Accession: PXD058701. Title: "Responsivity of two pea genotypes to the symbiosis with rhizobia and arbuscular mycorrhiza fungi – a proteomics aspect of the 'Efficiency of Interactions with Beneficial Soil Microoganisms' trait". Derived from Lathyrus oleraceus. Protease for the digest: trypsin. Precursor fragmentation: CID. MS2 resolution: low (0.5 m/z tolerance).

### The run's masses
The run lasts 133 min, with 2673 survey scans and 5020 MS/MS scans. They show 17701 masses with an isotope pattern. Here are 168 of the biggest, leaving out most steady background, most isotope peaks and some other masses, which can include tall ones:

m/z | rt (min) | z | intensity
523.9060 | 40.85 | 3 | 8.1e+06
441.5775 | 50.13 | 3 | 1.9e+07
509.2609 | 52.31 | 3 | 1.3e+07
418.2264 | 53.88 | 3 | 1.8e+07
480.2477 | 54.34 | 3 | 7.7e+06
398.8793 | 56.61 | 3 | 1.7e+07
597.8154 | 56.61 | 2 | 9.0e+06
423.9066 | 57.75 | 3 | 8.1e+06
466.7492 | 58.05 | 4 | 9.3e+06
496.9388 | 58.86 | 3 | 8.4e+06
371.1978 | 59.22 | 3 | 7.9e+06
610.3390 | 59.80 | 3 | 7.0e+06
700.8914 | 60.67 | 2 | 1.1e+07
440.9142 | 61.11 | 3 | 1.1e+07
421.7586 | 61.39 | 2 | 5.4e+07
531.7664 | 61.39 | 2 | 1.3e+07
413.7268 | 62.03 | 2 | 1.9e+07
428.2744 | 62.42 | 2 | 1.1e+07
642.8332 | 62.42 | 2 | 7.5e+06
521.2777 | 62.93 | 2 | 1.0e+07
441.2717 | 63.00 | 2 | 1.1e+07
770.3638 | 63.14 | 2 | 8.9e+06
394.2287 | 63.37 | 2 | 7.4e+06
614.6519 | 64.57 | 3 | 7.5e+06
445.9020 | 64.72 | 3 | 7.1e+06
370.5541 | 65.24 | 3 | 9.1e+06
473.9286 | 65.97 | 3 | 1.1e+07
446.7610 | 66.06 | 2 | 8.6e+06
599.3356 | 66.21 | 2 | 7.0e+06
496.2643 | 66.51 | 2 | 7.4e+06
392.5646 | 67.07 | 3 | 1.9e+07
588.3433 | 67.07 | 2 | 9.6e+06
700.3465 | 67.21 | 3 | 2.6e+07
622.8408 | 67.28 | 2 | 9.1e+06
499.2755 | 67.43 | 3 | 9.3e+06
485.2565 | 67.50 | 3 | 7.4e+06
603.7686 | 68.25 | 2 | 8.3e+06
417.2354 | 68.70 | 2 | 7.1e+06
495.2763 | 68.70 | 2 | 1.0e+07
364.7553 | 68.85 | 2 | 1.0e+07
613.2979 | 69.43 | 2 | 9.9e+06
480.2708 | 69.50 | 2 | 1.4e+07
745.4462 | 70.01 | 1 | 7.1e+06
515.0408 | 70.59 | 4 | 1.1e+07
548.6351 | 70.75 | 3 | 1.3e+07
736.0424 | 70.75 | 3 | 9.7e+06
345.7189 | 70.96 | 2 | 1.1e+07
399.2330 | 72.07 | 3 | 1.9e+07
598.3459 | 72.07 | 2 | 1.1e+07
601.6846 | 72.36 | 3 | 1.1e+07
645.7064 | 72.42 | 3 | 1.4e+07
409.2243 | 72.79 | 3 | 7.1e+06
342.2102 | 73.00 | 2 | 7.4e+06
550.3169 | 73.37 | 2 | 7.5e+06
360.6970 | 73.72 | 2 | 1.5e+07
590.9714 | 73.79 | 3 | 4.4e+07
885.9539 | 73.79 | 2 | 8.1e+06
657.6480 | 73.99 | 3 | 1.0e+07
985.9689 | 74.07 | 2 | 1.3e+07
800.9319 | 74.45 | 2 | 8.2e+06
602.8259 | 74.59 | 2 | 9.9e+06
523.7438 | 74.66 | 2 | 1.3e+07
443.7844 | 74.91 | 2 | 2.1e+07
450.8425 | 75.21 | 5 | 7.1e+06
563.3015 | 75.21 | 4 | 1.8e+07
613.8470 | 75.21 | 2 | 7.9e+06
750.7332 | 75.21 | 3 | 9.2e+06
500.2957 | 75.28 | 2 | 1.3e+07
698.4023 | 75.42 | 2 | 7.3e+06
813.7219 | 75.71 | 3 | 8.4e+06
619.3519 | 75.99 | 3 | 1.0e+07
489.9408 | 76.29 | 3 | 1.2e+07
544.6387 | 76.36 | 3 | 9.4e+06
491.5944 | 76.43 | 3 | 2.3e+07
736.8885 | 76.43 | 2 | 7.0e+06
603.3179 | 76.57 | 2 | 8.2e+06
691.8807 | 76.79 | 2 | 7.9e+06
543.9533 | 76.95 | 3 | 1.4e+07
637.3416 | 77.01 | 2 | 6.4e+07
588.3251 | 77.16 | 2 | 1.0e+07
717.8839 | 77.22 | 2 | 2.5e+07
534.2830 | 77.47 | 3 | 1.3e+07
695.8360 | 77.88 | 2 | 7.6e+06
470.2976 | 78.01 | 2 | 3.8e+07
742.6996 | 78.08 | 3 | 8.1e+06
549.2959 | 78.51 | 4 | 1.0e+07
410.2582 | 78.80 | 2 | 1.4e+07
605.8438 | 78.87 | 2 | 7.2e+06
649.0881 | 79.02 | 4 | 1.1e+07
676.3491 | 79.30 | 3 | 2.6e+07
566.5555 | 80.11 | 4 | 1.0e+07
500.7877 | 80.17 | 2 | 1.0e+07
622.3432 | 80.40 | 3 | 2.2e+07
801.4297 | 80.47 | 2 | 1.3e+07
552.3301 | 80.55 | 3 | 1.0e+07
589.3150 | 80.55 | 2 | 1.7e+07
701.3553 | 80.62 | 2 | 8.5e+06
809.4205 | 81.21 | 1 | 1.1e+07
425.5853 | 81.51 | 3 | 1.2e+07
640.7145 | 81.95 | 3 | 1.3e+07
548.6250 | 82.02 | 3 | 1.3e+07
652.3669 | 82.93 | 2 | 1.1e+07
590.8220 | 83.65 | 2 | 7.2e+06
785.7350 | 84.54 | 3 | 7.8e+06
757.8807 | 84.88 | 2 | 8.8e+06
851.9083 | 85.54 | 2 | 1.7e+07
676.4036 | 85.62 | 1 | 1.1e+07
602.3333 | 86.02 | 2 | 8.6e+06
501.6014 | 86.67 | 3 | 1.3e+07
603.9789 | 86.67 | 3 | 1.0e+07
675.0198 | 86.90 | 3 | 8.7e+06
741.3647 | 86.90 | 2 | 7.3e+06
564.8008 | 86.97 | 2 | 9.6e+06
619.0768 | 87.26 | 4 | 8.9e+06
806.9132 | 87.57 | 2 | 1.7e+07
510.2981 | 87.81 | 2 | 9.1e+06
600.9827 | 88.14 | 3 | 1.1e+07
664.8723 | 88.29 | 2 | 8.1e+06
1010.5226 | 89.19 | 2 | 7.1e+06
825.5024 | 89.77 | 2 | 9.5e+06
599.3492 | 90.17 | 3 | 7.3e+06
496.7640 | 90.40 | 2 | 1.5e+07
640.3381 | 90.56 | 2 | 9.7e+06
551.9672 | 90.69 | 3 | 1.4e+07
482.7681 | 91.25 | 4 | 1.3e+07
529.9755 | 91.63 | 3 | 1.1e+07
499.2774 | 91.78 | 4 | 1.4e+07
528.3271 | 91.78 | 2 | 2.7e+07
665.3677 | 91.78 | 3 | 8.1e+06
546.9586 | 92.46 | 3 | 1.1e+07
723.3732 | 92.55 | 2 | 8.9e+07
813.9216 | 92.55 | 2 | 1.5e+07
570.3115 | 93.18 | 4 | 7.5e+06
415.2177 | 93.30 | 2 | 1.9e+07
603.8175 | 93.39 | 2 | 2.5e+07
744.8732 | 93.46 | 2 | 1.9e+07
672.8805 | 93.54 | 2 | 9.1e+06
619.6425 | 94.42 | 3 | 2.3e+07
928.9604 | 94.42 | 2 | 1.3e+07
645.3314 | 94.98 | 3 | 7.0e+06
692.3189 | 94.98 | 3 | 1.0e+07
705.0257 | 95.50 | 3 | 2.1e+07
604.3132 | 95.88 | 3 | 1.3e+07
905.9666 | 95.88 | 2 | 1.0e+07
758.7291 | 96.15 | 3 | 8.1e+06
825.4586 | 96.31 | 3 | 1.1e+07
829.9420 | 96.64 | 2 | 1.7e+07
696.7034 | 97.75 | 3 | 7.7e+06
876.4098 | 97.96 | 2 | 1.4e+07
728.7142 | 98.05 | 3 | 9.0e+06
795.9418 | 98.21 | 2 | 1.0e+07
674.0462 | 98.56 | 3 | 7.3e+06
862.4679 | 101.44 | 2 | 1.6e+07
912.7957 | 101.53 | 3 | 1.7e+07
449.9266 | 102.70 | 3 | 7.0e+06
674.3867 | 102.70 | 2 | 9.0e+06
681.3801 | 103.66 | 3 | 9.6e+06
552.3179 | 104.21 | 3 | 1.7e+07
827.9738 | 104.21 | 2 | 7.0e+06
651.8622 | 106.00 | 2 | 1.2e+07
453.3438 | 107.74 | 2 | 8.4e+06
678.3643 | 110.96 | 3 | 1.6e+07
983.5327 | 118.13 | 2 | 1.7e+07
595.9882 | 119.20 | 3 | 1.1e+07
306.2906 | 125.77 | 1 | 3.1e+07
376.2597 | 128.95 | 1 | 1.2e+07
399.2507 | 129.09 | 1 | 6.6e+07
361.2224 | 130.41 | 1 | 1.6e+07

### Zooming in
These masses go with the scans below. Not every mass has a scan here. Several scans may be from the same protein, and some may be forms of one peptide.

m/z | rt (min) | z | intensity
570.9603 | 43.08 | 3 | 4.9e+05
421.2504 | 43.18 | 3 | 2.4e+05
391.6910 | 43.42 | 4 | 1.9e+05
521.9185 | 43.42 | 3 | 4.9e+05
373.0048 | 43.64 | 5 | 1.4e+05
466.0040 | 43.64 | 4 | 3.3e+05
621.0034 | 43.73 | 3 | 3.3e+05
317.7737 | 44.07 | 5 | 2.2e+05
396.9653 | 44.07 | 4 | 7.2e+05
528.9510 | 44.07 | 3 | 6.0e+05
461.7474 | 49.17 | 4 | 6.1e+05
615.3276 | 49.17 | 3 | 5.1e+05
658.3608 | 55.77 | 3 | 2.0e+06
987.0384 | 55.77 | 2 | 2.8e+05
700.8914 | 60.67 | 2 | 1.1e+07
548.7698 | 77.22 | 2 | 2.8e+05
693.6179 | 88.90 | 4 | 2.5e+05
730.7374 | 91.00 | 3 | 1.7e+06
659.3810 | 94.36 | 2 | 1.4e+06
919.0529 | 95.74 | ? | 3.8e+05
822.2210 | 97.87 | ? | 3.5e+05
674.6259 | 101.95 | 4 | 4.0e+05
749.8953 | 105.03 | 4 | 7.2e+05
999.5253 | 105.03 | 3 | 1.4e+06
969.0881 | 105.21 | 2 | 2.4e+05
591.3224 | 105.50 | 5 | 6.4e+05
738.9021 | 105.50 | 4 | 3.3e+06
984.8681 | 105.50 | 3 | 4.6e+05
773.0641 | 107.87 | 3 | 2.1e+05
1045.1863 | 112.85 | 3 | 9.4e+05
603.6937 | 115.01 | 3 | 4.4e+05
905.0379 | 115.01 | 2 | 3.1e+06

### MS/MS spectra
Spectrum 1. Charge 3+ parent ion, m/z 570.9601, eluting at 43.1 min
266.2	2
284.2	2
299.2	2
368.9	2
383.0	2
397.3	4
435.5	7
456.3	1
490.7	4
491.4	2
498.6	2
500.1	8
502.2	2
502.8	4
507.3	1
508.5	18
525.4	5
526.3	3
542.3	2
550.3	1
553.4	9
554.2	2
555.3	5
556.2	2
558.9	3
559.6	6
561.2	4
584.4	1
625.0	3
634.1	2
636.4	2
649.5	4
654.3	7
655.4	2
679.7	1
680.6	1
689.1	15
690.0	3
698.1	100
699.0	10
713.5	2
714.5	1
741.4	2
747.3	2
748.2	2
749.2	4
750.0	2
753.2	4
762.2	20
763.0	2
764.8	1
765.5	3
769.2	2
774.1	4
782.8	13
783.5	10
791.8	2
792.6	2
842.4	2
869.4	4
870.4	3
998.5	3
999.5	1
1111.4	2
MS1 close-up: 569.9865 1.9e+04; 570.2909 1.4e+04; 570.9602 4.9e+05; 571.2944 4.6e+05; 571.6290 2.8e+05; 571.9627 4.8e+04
Candidates:
* STKPGLEESQEQIHK [very strong]
Ions assigned: y2-18 266.2, y2 284.2, y7^2+ 435.5, y8^2+ 500.1, y13^3+ 508.5, y4 525.4, y5-18 636.4, y5 654.3, y5 13C 655.4, y12-18^2+ 689.1, y12^2+ 698.1, b7 713.5, b7 13C 714.5, y13^2+ 762.2, b14^2+ 782.8, y7 869.4, y8 998.5, y8 13C 999.5

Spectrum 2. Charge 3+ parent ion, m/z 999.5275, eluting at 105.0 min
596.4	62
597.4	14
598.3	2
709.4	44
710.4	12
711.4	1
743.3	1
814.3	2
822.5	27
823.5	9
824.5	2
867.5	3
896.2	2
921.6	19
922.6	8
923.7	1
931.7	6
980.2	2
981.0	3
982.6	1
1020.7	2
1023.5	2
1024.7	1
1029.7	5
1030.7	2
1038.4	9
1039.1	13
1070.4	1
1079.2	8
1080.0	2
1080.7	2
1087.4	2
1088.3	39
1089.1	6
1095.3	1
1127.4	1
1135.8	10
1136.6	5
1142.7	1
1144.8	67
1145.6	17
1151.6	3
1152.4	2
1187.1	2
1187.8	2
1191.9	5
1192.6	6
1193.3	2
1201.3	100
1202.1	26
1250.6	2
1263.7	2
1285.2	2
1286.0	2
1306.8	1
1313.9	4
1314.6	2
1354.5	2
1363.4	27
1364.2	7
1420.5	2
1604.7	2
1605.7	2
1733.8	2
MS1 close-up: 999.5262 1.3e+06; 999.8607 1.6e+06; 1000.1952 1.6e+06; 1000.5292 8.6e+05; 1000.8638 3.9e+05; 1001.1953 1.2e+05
Candidates:
* SEVAGYAGEEELGKALEGADVVIIPAGVPR [strong]
Ions assigned: y6 596.4, y6 13C 597.4, y7 709.4, y7 13C 710.4, y8 822.5, y8 13C 823.5, b17^2+ 867.5, y9 921.6, y9 13C 922.6, b19^2+ 931.7, b21-18^2+ 1029.7, b21^2+ 1038.4, b22-18^2+ 1079.2, b22^2+ 1088.3, y11 or b23-18^2+ 1135.8, b23^2+ 1144.8, b24^2+ 1201.3, b27^2+ 1313.9, b28^2+ 1363.4, b16 1604.7, b16 13C 1605.7, b17 1733.8

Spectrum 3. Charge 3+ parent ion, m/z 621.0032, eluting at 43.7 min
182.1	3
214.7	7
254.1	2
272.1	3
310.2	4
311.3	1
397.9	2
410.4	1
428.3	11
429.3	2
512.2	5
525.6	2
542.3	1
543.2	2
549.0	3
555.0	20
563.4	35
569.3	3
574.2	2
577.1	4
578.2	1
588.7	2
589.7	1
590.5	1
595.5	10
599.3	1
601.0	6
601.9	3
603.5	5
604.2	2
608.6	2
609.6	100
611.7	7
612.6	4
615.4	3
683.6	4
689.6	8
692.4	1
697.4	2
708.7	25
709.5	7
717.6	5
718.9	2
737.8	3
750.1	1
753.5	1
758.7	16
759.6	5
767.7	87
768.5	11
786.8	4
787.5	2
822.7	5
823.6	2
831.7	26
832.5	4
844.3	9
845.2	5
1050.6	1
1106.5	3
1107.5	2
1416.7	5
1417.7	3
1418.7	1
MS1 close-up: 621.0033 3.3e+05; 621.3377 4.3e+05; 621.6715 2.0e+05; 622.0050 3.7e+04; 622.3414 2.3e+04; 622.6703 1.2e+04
Candidates:
* QAKPAGRPFGGPPGDRPR [very strong]
Ions assigned: b2-18 182.1, y3^2+ 214.7, y2-18 254.1, b3-18 310.2, y7^2+ 397.9, y3 428.3, y3 13C 429.3, y15^3+ 512.2, y16^3+ 555.0, b17^3+ 563.4, y11^2+ 577.1, y13^2+ 683.6, b15-18^2+ 708.7, b15^2+ 717.6, y15-18^2+ or y15-17^2+ 758.7, y15^2+ 767.7, y16^2+ 831.7, b17^2+ 844.3, b15-17 1416.7, b15-17 13C 1417.7

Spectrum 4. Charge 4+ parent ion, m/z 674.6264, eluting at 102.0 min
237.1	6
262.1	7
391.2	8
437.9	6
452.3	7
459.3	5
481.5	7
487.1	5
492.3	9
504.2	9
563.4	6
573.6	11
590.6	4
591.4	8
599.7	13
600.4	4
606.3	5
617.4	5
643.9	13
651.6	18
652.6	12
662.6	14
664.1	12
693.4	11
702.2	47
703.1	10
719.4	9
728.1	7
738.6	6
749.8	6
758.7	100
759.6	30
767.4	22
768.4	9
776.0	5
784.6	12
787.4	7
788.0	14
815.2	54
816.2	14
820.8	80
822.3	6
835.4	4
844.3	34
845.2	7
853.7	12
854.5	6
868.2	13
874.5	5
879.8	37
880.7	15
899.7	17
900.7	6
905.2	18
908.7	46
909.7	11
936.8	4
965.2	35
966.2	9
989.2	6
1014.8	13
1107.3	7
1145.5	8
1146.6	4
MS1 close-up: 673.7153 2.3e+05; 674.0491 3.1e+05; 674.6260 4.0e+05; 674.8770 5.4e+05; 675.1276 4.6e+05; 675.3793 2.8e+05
Candidates:
* HVVFGQVIEGLNVVKDIEKVGSGSGK [very strong]
Ions assigned: b2 237.1, y6 492.3, y7 591.4, y14^2+ 702.2, y8 719.4, y15^2+ 758.7, b7 767.4, b7 13C 768.4, y16^2+ 815.2, y24^3+ 820.8, y17^2+ 844.3, y25^3+ 853.7, b16^2+ 868.2, y18-18^2+ 899.7, y18^2+ 908.7, y19^2+ 965.2, b18^2+ 989.2, y20^2+ 1014.8, y22^2+ 1107.3

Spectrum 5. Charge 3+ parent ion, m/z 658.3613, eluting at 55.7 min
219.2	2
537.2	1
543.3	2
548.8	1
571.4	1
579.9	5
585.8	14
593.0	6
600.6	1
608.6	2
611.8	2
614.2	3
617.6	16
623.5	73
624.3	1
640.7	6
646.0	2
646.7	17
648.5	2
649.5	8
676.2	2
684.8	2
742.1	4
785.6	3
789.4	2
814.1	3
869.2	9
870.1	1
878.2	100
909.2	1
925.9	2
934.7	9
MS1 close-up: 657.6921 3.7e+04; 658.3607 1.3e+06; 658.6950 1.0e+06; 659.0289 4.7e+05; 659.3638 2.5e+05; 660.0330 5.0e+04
Candidates:
* VGSGSGKTSKPVVIANSGQLS [very strong]
Ions assigned: b19^3+ 585.8, b13^2+ 593.0, b20^3+ 623.5, b14^2+ 649.5, b15^2+ 684.8, b16^2+ 742.1, b17^2+ 785.6, b18^2+ 814.1, b19-18^2+ 869.2, b19^2+ 878.2, b20^2+ 934.7

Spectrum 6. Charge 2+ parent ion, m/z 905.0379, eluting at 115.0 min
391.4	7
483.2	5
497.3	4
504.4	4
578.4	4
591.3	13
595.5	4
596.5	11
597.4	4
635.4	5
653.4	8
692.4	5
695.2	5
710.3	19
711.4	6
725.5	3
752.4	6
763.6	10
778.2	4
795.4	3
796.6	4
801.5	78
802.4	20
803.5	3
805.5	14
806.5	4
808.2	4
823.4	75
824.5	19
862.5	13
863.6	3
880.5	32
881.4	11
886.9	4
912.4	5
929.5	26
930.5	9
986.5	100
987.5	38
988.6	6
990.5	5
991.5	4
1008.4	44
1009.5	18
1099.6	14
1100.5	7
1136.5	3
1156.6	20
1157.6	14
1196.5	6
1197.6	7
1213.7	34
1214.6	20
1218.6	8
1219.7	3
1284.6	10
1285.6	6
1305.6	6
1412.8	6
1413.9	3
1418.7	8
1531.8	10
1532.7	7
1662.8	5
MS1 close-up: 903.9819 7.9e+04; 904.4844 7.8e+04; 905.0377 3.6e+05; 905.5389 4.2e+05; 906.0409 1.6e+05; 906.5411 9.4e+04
Candidates:
* VAILGAAGGIGQPLSLLMK [very strong]
Ions assigned: a6 497.3, y4 504.4, b7-18 578.4, y5 591.3, b7 596.5, b7 13C 597.4, b8-18 635.4, b8 653.4, b9-18 692.4, b9 710.3, b9 13C 711.4, y16^2+ 763.6, a10 795.4, y7 801.5, y7 13C 802.4, b10-18 805.5, b10-18 13C 806.5, b10 823.4, b10 13C 824.5, b11-18 862.5, b11-18 13C 863.6, b11 880.5, b11 13C 881.4, y8-17 912.4, y8 929.5, y8 13C 930.5, y9 986.5, y9 13C 987.5, b12-18 990.5, b12 1008.4, b12 13C 1009.5, y10 1099.6, y10 13C 1100.5, y11 1156.6, y11 13C 1157.6, y12 1213.7, y12 13C 1214.6, b14 1218.6, b14 13C 1219.7, y13 1284.6, y13 13C 1285.6, b15 1305.6, y15 1412.8, y15 13C 1413.9, b16 1418.7, b17 1531.8, b17 13C 1532.7, b18 1662.8

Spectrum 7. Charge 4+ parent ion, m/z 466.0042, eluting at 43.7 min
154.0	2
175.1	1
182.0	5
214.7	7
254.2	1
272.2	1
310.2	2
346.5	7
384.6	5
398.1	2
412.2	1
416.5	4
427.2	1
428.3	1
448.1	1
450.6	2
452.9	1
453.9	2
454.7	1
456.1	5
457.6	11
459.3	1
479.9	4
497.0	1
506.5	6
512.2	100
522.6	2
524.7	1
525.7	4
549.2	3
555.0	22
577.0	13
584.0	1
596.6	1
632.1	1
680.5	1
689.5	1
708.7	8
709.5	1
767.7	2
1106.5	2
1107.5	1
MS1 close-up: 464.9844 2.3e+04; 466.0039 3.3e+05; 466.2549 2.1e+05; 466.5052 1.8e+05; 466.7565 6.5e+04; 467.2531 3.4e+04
The same neutral mass as scan 3, in a different charge state and at about the same time. The peaks in common include scan 3's y3^2+, y11^2+, y15^2+, y15^3+ and y16^3+.
Candidates:
* QAKPAGRPFGGPPGDRPR [very strong]
Ions assigned: b2-18 182.0, y3^2+ 214.7, b3-18 310.2, y13^3+ 456.1, y14^3+ 479.9, y15^3+ 512.2, y16^3+ 555.0, y11^2+ 577.0, y15^2+ 767.7

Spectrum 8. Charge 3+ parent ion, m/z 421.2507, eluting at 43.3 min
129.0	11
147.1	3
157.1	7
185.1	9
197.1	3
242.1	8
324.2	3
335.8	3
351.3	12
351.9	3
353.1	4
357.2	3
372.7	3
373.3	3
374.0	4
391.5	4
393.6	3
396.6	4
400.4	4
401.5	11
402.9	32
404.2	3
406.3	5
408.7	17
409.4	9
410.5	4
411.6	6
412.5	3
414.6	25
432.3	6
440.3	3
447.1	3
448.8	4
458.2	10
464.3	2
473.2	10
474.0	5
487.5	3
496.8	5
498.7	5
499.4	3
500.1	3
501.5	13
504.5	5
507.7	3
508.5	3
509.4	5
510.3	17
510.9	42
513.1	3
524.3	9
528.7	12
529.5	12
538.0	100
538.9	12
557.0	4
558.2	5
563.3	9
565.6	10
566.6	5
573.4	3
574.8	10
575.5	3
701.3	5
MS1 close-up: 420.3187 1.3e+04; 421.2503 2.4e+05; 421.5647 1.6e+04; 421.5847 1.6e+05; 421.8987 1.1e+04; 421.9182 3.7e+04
Candidates:
* LKSELKSSIEK [very strong]
Ions assigned: y1-18 129.0, y1 147.1, b2 242.1, y7^2+ 402.9, b4-18 440.3, y9^2+ 510.9, y5 563.3, y10^2+ 574.8

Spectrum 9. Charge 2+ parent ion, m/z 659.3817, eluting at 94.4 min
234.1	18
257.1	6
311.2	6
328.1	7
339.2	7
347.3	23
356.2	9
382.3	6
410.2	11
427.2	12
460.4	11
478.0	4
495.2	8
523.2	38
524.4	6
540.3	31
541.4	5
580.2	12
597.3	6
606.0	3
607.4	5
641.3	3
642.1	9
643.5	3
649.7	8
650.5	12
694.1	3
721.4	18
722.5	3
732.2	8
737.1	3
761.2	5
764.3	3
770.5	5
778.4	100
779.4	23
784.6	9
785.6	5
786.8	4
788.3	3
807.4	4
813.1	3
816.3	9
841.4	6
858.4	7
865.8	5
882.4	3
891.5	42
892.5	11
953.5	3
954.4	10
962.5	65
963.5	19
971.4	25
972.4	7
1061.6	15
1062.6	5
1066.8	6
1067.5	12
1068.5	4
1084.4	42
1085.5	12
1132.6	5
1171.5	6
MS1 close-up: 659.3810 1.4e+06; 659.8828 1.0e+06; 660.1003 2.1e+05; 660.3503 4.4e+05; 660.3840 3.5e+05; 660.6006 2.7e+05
Candidates:
* ANAVALGNFLISK [very strong]
Ions assigned: y2 234.1, b3 257.1, a4 328.1, b4-17 339.2, y3 347.3, b4 356.2, b5-17 410.2, b5 427.2, y4 460.4, b6-17 523.2, b6 540.3, b6 13C 541.4, b7 597.3, y5 607.4, precursor-18^2+ 650.5, y6 721.4, y6 13C 722.5, y7 778.4, y7 13C 779.4, b9-17 841.4, b9 858.4, y8 891.5, y8 13C 892.5, b10-18 953.5, b10-17 954.4, y9 962.5, y9 13C 963.5, b10 971.4, b10 13C 972.4, y10 1061.6, y10 13C 1062.6, b11-17 1067.5, b11-17 13C 1068.5, b11 1084.4, b11 13C 1085.5, y11 1132.6, b12 1171.5

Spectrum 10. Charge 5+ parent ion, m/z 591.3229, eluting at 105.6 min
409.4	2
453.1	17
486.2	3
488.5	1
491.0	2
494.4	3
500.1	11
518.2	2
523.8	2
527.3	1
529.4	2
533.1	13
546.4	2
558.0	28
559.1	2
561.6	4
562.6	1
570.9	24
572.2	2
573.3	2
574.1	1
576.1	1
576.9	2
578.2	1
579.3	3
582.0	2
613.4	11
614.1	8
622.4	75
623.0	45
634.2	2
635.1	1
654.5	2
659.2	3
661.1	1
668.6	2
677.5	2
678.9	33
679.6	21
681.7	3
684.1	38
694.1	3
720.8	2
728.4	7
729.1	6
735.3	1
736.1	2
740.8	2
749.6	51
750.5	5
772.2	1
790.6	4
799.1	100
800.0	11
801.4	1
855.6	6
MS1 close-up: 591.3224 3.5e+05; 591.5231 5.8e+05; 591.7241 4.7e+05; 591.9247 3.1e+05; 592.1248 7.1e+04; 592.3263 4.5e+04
Candidates:
* TEWLDGKHVVFGQVIEGLNVVKDIEK [weak]
Ions assigned: b13^3+ 500.1, b14^3+ 533.1, y10^2+ 558.0, b15^3+ 570.9, y11^2+ 622.4, y12^2+ 678.9, y13^2+ 728.4, b13^2+ 749.6, b14^2+ 799.1

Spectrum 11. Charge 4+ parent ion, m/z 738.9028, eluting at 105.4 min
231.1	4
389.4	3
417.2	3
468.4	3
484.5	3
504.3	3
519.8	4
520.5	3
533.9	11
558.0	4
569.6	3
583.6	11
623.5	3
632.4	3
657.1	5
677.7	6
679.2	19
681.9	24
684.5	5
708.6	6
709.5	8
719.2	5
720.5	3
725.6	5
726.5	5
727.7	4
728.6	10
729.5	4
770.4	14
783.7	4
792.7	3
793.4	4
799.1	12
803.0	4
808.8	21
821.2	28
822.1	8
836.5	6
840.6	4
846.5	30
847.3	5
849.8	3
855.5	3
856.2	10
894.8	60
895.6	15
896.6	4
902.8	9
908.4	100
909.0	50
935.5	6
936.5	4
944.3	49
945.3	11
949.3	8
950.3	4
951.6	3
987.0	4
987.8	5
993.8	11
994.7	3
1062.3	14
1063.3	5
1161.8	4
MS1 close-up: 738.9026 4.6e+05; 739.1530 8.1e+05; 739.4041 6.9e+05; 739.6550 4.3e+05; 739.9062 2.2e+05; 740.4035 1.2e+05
Candidates:
* TEWLDGKHVVFGQVIEGLNVVKDIEK [very strong]
Ions assigned: b2 231.1, b3 417.2, y4 504.3, b9^2+ 533.9, b10^2+ 583.6, y5 632.4, y12^2+ 679.2, y13^2+ 728.6, y21^3+ 770.4, y14^2+ 792.7, b14^2+ 799.1, y22^3+ 808.8, y15^2+ 821.2, b15-18^2+ or y23^3+ 846.5, y16^2+ 894.8, y24^3+ 908.4, y17^2+ or y8 944.3, y18^2+ 993.8, y19^2+ or b19^2+ 1062.3

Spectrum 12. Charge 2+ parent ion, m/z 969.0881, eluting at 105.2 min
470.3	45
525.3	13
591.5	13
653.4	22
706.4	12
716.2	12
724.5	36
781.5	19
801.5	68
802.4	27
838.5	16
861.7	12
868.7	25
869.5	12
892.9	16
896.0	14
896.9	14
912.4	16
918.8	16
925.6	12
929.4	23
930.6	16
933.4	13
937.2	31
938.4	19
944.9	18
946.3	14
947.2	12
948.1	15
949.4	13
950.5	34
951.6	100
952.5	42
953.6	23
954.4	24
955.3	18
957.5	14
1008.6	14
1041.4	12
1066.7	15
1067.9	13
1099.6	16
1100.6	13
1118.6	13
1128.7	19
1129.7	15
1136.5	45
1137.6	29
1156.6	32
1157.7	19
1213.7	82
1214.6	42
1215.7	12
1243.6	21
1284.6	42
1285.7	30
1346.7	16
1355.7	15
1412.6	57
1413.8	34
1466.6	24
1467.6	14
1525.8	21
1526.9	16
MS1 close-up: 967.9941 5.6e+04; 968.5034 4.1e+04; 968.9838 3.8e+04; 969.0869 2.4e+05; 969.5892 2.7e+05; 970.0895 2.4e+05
Compared with scan 6, the neutral mass is about 128.10 Da heavier. The peaks in common include that scan's y5, y7, y8, y10, y11, y12, y13 and y15. Moved by the same mass: scan 6's b7 to 724.5 (b8 here), b8 to 781.5 (b9 here), b9 to 838.5 (b10 here), b10 to 951.6 (b11 here), b11 to 1008.6 (b12 here).
Candidates:
* KVAILGAAGGIGQPLSLLMK [very strong]
Ions assigned: b5 525.3, y5 591.5, b7 653.4, b8-18 706.4, b8 724.5, b9 781.5, y7 801.5, y7 13C 802.4, b10 838.5, b19^2+ or y19-18^2+ 896.0, y8-17 912.4, y8 929.4, b11-18 933.4, b11 951.6, b11 13C 952.5, b12 1008.6, y10 1099.6, y10 13C 1100.6, b13-18 1118.6, b13 1136.5, b13 13C 1137.6, y11 1156.6, y11 13C 1157.7, y12 1213.7, y12 13C 1214.6, y13 1284.6, y13 13C 1285.7, b15 1346.7, y14 1355.7, y15 1412.6, y15 13C 1413.8, y16 1525.8, y16 13C 1526.9

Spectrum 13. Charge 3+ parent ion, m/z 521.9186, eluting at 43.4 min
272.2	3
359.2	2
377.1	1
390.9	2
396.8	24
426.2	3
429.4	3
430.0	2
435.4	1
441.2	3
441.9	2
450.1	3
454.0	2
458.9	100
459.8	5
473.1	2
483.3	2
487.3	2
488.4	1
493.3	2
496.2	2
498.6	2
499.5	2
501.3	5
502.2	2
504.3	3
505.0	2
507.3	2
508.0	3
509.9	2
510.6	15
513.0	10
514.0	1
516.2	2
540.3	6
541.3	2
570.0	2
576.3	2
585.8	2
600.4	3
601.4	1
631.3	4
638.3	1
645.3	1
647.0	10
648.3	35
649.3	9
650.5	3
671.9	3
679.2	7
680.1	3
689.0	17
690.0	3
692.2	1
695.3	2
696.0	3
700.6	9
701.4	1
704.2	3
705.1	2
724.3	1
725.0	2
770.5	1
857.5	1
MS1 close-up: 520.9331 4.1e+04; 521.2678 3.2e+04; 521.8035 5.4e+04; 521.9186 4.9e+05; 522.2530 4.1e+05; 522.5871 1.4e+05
Candidates:
* FGGDRDGYRGGPGPR [very strong]
Ions assigned: y2 272.2, y11^3+ 396.8, y4 426.2, y9^2+ 458.9, b9^2+ 513.0, y6 540.3, b6-17 631.3, b13^2+ 647.0, b6 648.3, b6 13C 649.3, b14^2+ 695.3

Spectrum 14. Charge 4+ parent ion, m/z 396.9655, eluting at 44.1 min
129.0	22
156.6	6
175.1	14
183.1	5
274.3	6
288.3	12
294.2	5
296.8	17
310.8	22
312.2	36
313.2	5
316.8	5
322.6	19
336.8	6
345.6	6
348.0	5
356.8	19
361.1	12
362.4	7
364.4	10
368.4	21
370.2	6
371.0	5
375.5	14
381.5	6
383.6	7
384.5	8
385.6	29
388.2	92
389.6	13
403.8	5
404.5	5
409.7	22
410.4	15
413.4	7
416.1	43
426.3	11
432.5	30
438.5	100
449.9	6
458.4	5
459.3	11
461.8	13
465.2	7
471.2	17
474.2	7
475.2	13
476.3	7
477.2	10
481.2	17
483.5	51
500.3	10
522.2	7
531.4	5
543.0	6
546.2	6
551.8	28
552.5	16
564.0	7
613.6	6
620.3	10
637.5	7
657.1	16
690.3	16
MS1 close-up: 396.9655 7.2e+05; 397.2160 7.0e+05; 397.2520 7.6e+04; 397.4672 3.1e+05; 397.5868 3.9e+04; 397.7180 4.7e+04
Candidates:
* SGKPLHFKGSSFHR [very strong]
Ions assigned: y1 175.1, b6^2+ 310.8, y2 312.2, y8^3+ 322.6, y9^3+ 368.4, b4 370.2, b7^2+ 384.5, y7^2+ 409.7, y11^3+ 438.5, y3 459.3, b13^3+ 471.2, b9^2+ 477.2, y12^3+ 481.2, y8^2+ 483.5, y13^3+ 500.3, y4 546.2, y9^2+ 551.8, b11^2+ 564.0, b6 620.3, b12^2+ 637.5, y11^2+ 657.1, y6 690.3

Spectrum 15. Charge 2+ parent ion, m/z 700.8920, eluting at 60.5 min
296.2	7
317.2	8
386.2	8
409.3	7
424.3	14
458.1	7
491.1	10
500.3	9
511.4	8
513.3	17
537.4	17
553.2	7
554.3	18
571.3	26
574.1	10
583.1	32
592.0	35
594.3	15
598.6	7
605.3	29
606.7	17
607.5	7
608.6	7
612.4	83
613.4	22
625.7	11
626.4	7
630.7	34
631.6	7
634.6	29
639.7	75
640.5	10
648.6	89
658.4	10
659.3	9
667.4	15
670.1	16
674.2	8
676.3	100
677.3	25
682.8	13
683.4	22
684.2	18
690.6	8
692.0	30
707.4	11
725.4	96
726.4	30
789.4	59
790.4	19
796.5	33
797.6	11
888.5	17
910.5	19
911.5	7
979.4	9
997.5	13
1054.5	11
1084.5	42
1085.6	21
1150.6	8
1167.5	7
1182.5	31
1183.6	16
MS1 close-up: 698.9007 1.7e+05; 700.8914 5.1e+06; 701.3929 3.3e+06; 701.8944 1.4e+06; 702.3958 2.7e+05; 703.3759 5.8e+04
Candidates:
* TSKPVVIANSGQLS [very strong]
Ions assigned: b3 317.2, y5 491.1, b5 513.3, b12^2+ 592.0, b6-18 594.3, y6 605.3, b6 612.4, b6 13C 613.4, b13^2+ 648.6, y7 676.3, y7 13C 677.3, precursor-18^2+ 692.0, b7-18 707.4, b7 725.4, b7 13C 726.4, y8 789.4, y8 13C 790.4, b8 796.5, b8 13C 797.6, y9 888.5, b9 910.5, b9 13C 911.5, b10-18 979.4, b10 997.5, b11 1054.5, y11 1084.5, y11 13C 1085.6, b12 1182.5, b12 13C 1183.6

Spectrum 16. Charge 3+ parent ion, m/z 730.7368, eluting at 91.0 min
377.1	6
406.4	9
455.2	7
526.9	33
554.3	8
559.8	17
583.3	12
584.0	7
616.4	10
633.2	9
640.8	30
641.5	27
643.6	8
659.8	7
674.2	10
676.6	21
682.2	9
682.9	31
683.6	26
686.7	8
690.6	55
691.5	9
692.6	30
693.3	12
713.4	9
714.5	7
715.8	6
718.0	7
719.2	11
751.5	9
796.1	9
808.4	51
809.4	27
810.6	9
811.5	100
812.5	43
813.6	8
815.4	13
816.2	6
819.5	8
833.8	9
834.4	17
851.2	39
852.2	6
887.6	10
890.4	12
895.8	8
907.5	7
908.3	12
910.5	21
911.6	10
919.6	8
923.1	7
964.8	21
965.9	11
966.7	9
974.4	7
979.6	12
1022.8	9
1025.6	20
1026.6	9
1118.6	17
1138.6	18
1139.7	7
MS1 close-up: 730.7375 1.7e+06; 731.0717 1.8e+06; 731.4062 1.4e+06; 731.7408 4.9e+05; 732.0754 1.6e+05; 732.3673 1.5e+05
Candidates:
* DFNLAKHPEIDVPNLQVIK [very strong]
Ions assigned: b3 377.1, y7^2+ 406.4, b9^2+ 526.9, b10^2+ or y5-17 583.3, b11^2+ 640.8, y17^3+ 643.6, y12^2+ 682.9, b12^2+ 690.6, y18^3+ 692.6, y13^2+ 751.5, b14^2+ 796.1, b7-18 808.4, b7-18 13C 809.4, y7 811.5, y7 13C 812.5, y14^2+ 815.4, y15^2+ 851.2, y8 910.5, y8 13C 911.6, y17^2+ 964.8, b18^2+ 1022.8, y9 1025.6, y9 13C 1026.6, y10 1138.6, y10 13C 1139.7

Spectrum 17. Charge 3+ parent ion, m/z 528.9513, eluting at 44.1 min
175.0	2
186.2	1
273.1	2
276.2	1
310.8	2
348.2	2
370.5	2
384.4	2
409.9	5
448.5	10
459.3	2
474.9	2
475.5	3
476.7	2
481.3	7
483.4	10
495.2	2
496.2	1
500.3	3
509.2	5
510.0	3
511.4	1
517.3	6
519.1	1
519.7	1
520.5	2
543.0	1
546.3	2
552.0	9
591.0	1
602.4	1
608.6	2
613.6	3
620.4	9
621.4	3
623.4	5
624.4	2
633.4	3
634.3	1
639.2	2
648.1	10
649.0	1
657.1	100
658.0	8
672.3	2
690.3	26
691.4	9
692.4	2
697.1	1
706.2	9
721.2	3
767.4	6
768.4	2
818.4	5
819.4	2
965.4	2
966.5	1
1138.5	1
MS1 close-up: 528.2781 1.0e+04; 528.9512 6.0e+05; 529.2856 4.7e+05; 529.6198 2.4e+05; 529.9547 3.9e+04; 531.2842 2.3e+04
Same neutral mass as scan 14, at another charge and at about the same time. Recurring here: scan 14's b6, b7^2+, y6, y7^2+, y9^2+, y11^2+, y12^3+ and y13^3+.
Candidates:
* SGKPLHFKGSSFHR [very strong]
Ions assigned: b7^2+ 384.4, y7^2+ 409.9, b8^2+ 448.5, y12^3+ 481.3, y8^2+ or b5 483.4, y13^3+ 500.3, y9^2+ 552.0, b6 620.4, b6 13C 621.4, y5 633.4, y5 13C 634.3, y11-18^2+ 648.1, y11^2+ 657.1, y6 690.3, y6 13C 691.4, b13^2+ 706.2, y12^2+ 721.2, b7 767.4, b7 13C 768.4, y7 818.4, y7 13C 819.4, y8 965.4, y8 13C 966.5

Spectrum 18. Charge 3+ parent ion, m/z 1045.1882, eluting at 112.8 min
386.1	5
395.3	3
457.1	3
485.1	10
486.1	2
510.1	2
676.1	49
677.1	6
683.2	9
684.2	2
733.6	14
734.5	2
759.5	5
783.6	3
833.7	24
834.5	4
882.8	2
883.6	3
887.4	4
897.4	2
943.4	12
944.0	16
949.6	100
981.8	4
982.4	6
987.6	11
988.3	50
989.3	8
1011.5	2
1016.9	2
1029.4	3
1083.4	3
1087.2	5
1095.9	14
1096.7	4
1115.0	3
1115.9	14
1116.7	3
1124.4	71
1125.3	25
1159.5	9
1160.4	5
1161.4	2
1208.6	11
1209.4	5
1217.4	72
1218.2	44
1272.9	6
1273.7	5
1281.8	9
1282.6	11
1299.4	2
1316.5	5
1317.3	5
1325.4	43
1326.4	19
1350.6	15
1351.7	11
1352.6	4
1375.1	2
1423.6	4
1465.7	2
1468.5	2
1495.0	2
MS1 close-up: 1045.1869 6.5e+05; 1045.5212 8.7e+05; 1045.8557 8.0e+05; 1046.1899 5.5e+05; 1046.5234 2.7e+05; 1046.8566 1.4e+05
Candidates:
* [+42.0106]-MDPVSEWGNTPLVTVDPEIHDLIEKEK [very strong]
Ions assigned: a4 457.1, b4 485.1, b4 13C 486.1, y11^2+ 676.1, b6-18 683.2, b6-18 13C 684.2, y12^2+ 733.6, y6 759.5, y14^2+ 833.7, y15^2+ 882.8, b7 887.4, y25-18^3+ or y25-17^3+ 943.4, b8 944.0, y25^3+ 949.6, y26^3+ 987.6, y17^2+ 988.3, y8 1011.5, y19^2+ 1095.9, y20-18^2+ 1115.0, y9 1124.4, y9 13C 1125.3, b10 1159.5, b10 13C 1160.4, y21-17^2+ or y21-18^2+ 1208.6, y21^2+ 1217.4, y22^2+ 1281.8, y23^2+ 1325.4, y11 1350.6, y11 13C 1351.7, y12 1465.7, b13 1468.5

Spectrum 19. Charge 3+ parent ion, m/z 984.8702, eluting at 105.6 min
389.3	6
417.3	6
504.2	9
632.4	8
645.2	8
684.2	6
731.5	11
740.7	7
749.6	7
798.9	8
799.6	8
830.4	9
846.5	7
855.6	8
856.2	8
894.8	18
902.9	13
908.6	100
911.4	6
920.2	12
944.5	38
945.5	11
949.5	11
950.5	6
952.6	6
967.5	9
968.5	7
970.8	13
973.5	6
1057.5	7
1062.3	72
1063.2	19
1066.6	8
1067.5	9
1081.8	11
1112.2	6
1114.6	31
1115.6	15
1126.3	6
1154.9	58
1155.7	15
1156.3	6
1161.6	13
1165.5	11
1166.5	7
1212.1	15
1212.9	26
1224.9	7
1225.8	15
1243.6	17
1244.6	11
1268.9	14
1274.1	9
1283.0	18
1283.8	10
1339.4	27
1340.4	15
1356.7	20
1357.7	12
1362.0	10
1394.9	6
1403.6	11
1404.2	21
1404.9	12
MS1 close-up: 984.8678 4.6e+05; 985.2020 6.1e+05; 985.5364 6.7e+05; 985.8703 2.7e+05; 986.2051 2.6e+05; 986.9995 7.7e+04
Same neutral mass as scan 11, at another charge and at about the same time. The peaks in common include scan 11's b3, b14^2+, y4, y5, y16^2+ and y24^3+.
Candidates:
* TEWLDGKHVVFGQVIEGLNVVKDIEK [very strong]
Ions assigned: b3 417.3, y4 504.2, y5 632.4, b5 645.2, b6-18 684.2, y6 731.5, b13^2+ 749.6, b14^2+ 798.9, y7 or b7 830.4, b15^2+ or b23^3+ 855.6, y16^2+ 894.8, y24^3+ 908.6, b16^2+ 920.2, y8 944.5, y8 13C 945.5, b8-18 949.5, b8 967.5, b8 13C 968.5, y9 1057.5, y19^2+ or b19^2+ 1062.3, b9 1066.6, y10 1114.6, y10 13C 1115.6, y20^2+ 1126.3, y21^2+ 1154.9, b21^2+ 1161.6, b10 1165.5, b10 13C 1166.5, y22^2+ 1212.1, y11 1243.6, y11 13C 1244.6, y23^2+ 1268.9, b23^2+ 1283.0, b24^2+ 1339.4, y12 1356.7, y12 13C 1357.7, y24^2+ 1362.0, b25-18^2+ 1394.9, b25^2+ 1404.2

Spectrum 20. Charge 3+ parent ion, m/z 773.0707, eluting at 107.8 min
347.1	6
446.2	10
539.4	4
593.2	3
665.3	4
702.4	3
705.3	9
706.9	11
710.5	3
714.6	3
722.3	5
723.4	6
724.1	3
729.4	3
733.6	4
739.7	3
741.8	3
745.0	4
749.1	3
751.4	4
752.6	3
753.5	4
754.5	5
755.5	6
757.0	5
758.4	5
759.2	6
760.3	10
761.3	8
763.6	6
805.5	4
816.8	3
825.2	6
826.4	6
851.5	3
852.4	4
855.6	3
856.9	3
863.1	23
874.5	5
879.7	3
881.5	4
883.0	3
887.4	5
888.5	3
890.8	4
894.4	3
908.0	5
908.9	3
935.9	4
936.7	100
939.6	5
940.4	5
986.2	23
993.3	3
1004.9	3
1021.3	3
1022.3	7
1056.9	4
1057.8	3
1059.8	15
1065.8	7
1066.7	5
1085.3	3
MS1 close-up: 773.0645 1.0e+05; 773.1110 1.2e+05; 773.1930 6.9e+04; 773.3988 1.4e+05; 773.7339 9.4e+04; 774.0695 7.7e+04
Candidates: unassigned

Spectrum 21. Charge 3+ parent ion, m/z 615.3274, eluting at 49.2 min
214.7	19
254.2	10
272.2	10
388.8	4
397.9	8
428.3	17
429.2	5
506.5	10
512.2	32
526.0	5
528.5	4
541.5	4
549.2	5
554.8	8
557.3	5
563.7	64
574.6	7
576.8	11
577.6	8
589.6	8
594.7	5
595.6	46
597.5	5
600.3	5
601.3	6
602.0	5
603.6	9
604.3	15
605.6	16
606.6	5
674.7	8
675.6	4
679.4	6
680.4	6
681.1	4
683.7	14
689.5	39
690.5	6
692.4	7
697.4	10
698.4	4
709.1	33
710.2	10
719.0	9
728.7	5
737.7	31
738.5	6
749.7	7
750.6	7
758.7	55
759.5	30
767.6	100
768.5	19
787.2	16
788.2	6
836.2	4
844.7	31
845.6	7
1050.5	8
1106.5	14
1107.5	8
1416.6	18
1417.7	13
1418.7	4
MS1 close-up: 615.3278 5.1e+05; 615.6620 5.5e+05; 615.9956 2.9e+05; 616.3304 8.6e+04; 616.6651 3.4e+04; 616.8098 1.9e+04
Against scan 7, this peptide measures about 17.03 Da lighter. The peaks in common include that scan's y3^2+, y11^2+, y15^2+, y15^3+ and y16^3+.
Candidates:
* [-17.0265]-QAKPAGRPFGGPPGDRPR [very strong]
Ions assigned: y3^2+ 214.7, y2-18 254.2, y2 272.2, y7^2+ 397.9, y3 428.3, y3 13C 429.2, y15^3+ 512.2, b11^2+ 526.0, y10^2+ 528.5, y16^3+ 554.8, b12^2+ 574.6, y11^2+ 576.8, y5 600.3, y6-18 679.4, y6-17 680.4, y13^2+ 683.7, b7 692.4, y6 697.4, y6 13C 698.4, b15^2+ 709.1, y14^2+ 719.0, y15^2+ 767.6, b16^2+ 787.2, b11 1050.5, b15 1416.6, b15 13C 1417.7

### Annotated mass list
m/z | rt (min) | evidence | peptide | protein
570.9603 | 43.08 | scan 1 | STKPGLEESQEQIHK | 40S ribosomal protein S20-2 (A0A9D5A0Y9)
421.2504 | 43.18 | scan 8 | LKSELKSSIEK | Malate dehydrogenase (A0A9D5AQ33)
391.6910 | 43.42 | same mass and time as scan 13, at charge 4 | FGGDRDGYRGGPGPR | 40S ribosomal protein S10-A (A0A9D4YMM7)
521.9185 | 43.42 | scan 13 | FGGDRDGYRGGPGPR | 40S ribosomal protein S10-A (A0A9D4YMM7)
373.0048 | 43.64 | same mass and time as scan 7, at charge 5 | QAKPAGRPFGGPPGDRPR | 40S ribosomal protein S10-A (A0A9D4YMM7)
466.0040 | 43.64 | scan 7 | QAKPAGRPFGGPPGDRPR | 40S ribosomal protein S10-A (A0A9D4YMM7)
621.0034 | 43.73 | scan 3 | QAKPAGRPFGGPPGDRPR | 40S ribosomal protein S10-A (A0A9D4YMM7)
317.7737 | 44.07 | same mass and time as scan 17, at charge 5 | SGKPLHFKGSSFHR | Peptidyl-prolyl cis-trans isomerase (A0A9D4VQB0)
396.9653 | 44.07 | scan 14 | SGKPLHFKGSSFHR | Peptidyl-prolyl cis-trans isomerase (A0A9D4VQB0)
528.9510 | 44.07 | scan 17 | SGKPLHFKGSSFHR | Peptidyl-prolyl cis-trans isomerase (A0A9D4VQB0)
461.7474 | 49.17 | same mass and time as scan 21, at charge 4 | [-17.0265]-QAKPAGRPFGGPPGDRPR | 40S ribosomal protein S10-A (A0A9D4YMM7)
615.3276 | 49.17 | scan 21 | [-17.0265]-QAKPAGRPFGGPPGDRPR | 40S ribosomal protein S10-A (A0A9D4YMM7)
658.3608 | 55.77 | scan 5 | VGSGSGKTSKPVVIANSGQLS | Peptidyl-prolyl cis-trans isomerase (A0A9D4VQB0)
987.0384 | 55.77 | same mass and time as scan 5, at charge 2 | VGSGSGKTSKPVVIANSGQLS | Peptidyl-prolyl cis-trans isomerase (A0A9D4VQB0)
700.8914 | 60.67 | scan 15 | TSKPVVIANSGQLS | Peptidyl-prolyl cis-trans isomerase (A0A9D4VQB0)
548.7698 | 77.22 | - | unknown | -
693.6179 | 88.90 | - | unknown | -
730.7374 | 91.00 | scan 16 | DFNLAKHPEIDVPNLQVIK | 40S ribosomal protein S10-A (A0A9D4YMM7)
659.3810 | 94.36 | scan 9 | ANAVALGNFLISK | Serine hydroxymethyltransferase (A0A9D4WP21)
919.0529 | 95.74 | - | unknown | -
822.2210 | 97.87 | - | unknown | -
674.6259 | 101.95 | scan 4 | HVVFGQVIEGLNVVKDIEKVGSGSGK | Peptidyl-prolyl cis-trans isomerase (A0A9D4VQB0)
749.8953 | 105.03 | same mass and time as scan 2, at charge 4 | SEVAGYAGEEELGKALEGADVVIIPAGVPR | Malate dehydrogenase (A0A9D5AQ33)
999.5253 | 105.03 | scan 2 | SEVAGYAGEEELGKALEGADVVIIPAGVPR | Malate dehydrogenase (A0A9D5AQ33)
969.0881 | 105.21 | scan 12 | KVAILGAAGGIGQPLSLLMK | Malate dehydrogenase (A0A9D5AQ33)
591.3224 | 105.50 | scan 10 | TEWLDGKHVVFGQVIEGLNVVKDIEK (uncertain) | Peptidyl-prolyl cis-trans isomerase (A0A9D4VQB0), if the peptide is right
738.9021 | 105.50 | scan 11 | TEWLDGKHVVFGQVIEGLNVVKDIEK | Peptidyl-prolyl cis-trans isomerase (A0A9D4VQB0)
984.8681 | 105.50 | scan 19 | TEWLDGKHVVFGQVIEGLNVVKDIEK | Peptidyl-prolyl cis-trans isomerase (A0A9D4VQB0)
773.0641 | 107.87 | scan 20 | unknown | -
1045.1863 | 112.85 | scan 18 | [+42.0106]-MDPVSEWGNTPLVTVDPEIHDLIEKEK | Serine hydroxymethyltransferase (A0A9D4WP21)
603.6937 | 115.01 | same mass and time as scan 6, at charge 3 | VAILGAAGGIGQPLSLLMK | Malate dehydrogenase (A0A9D5AQ33)
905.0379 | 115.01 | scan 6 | VAILGAAGGIGQPLSLLMK | Malate dehydrogenase (A0A9D5AQ33)

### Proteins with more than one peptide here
- Scans 2, 6, 8 and 12: 4 peptides of Malate dehydrogenase (KIW84_044187, A0A9D5AQ33). These scans cover residues 68-87, 117-146 and 362-372 of its 379 residues.
- Scans 3, 7, 13, 16 and 21: 3 peptides of 40S ribosomal protein S10-A (KIW84_025367, A0A9D4YMM7). These scans cover residues 52-70, 120-137 and 148-162 of its 208 residues.
- Scans 4, 5, 11, 14, 15, 17 and 19: 5 peptides of Peptidyl-prolyl cis-trans isomerase (KIW84_074055, A0A9D4VQB0). These scans cover residues 49-62 and 126-172 of its 172 residues. Scan 10 may belong here too.
- Scans 9 and 18: 2 peptides of Serine hydroxymethyltransferase (KIW84_052968, A0A9D4WP21). These scans cover residues 1-27 and 320-332 of its 471 residues.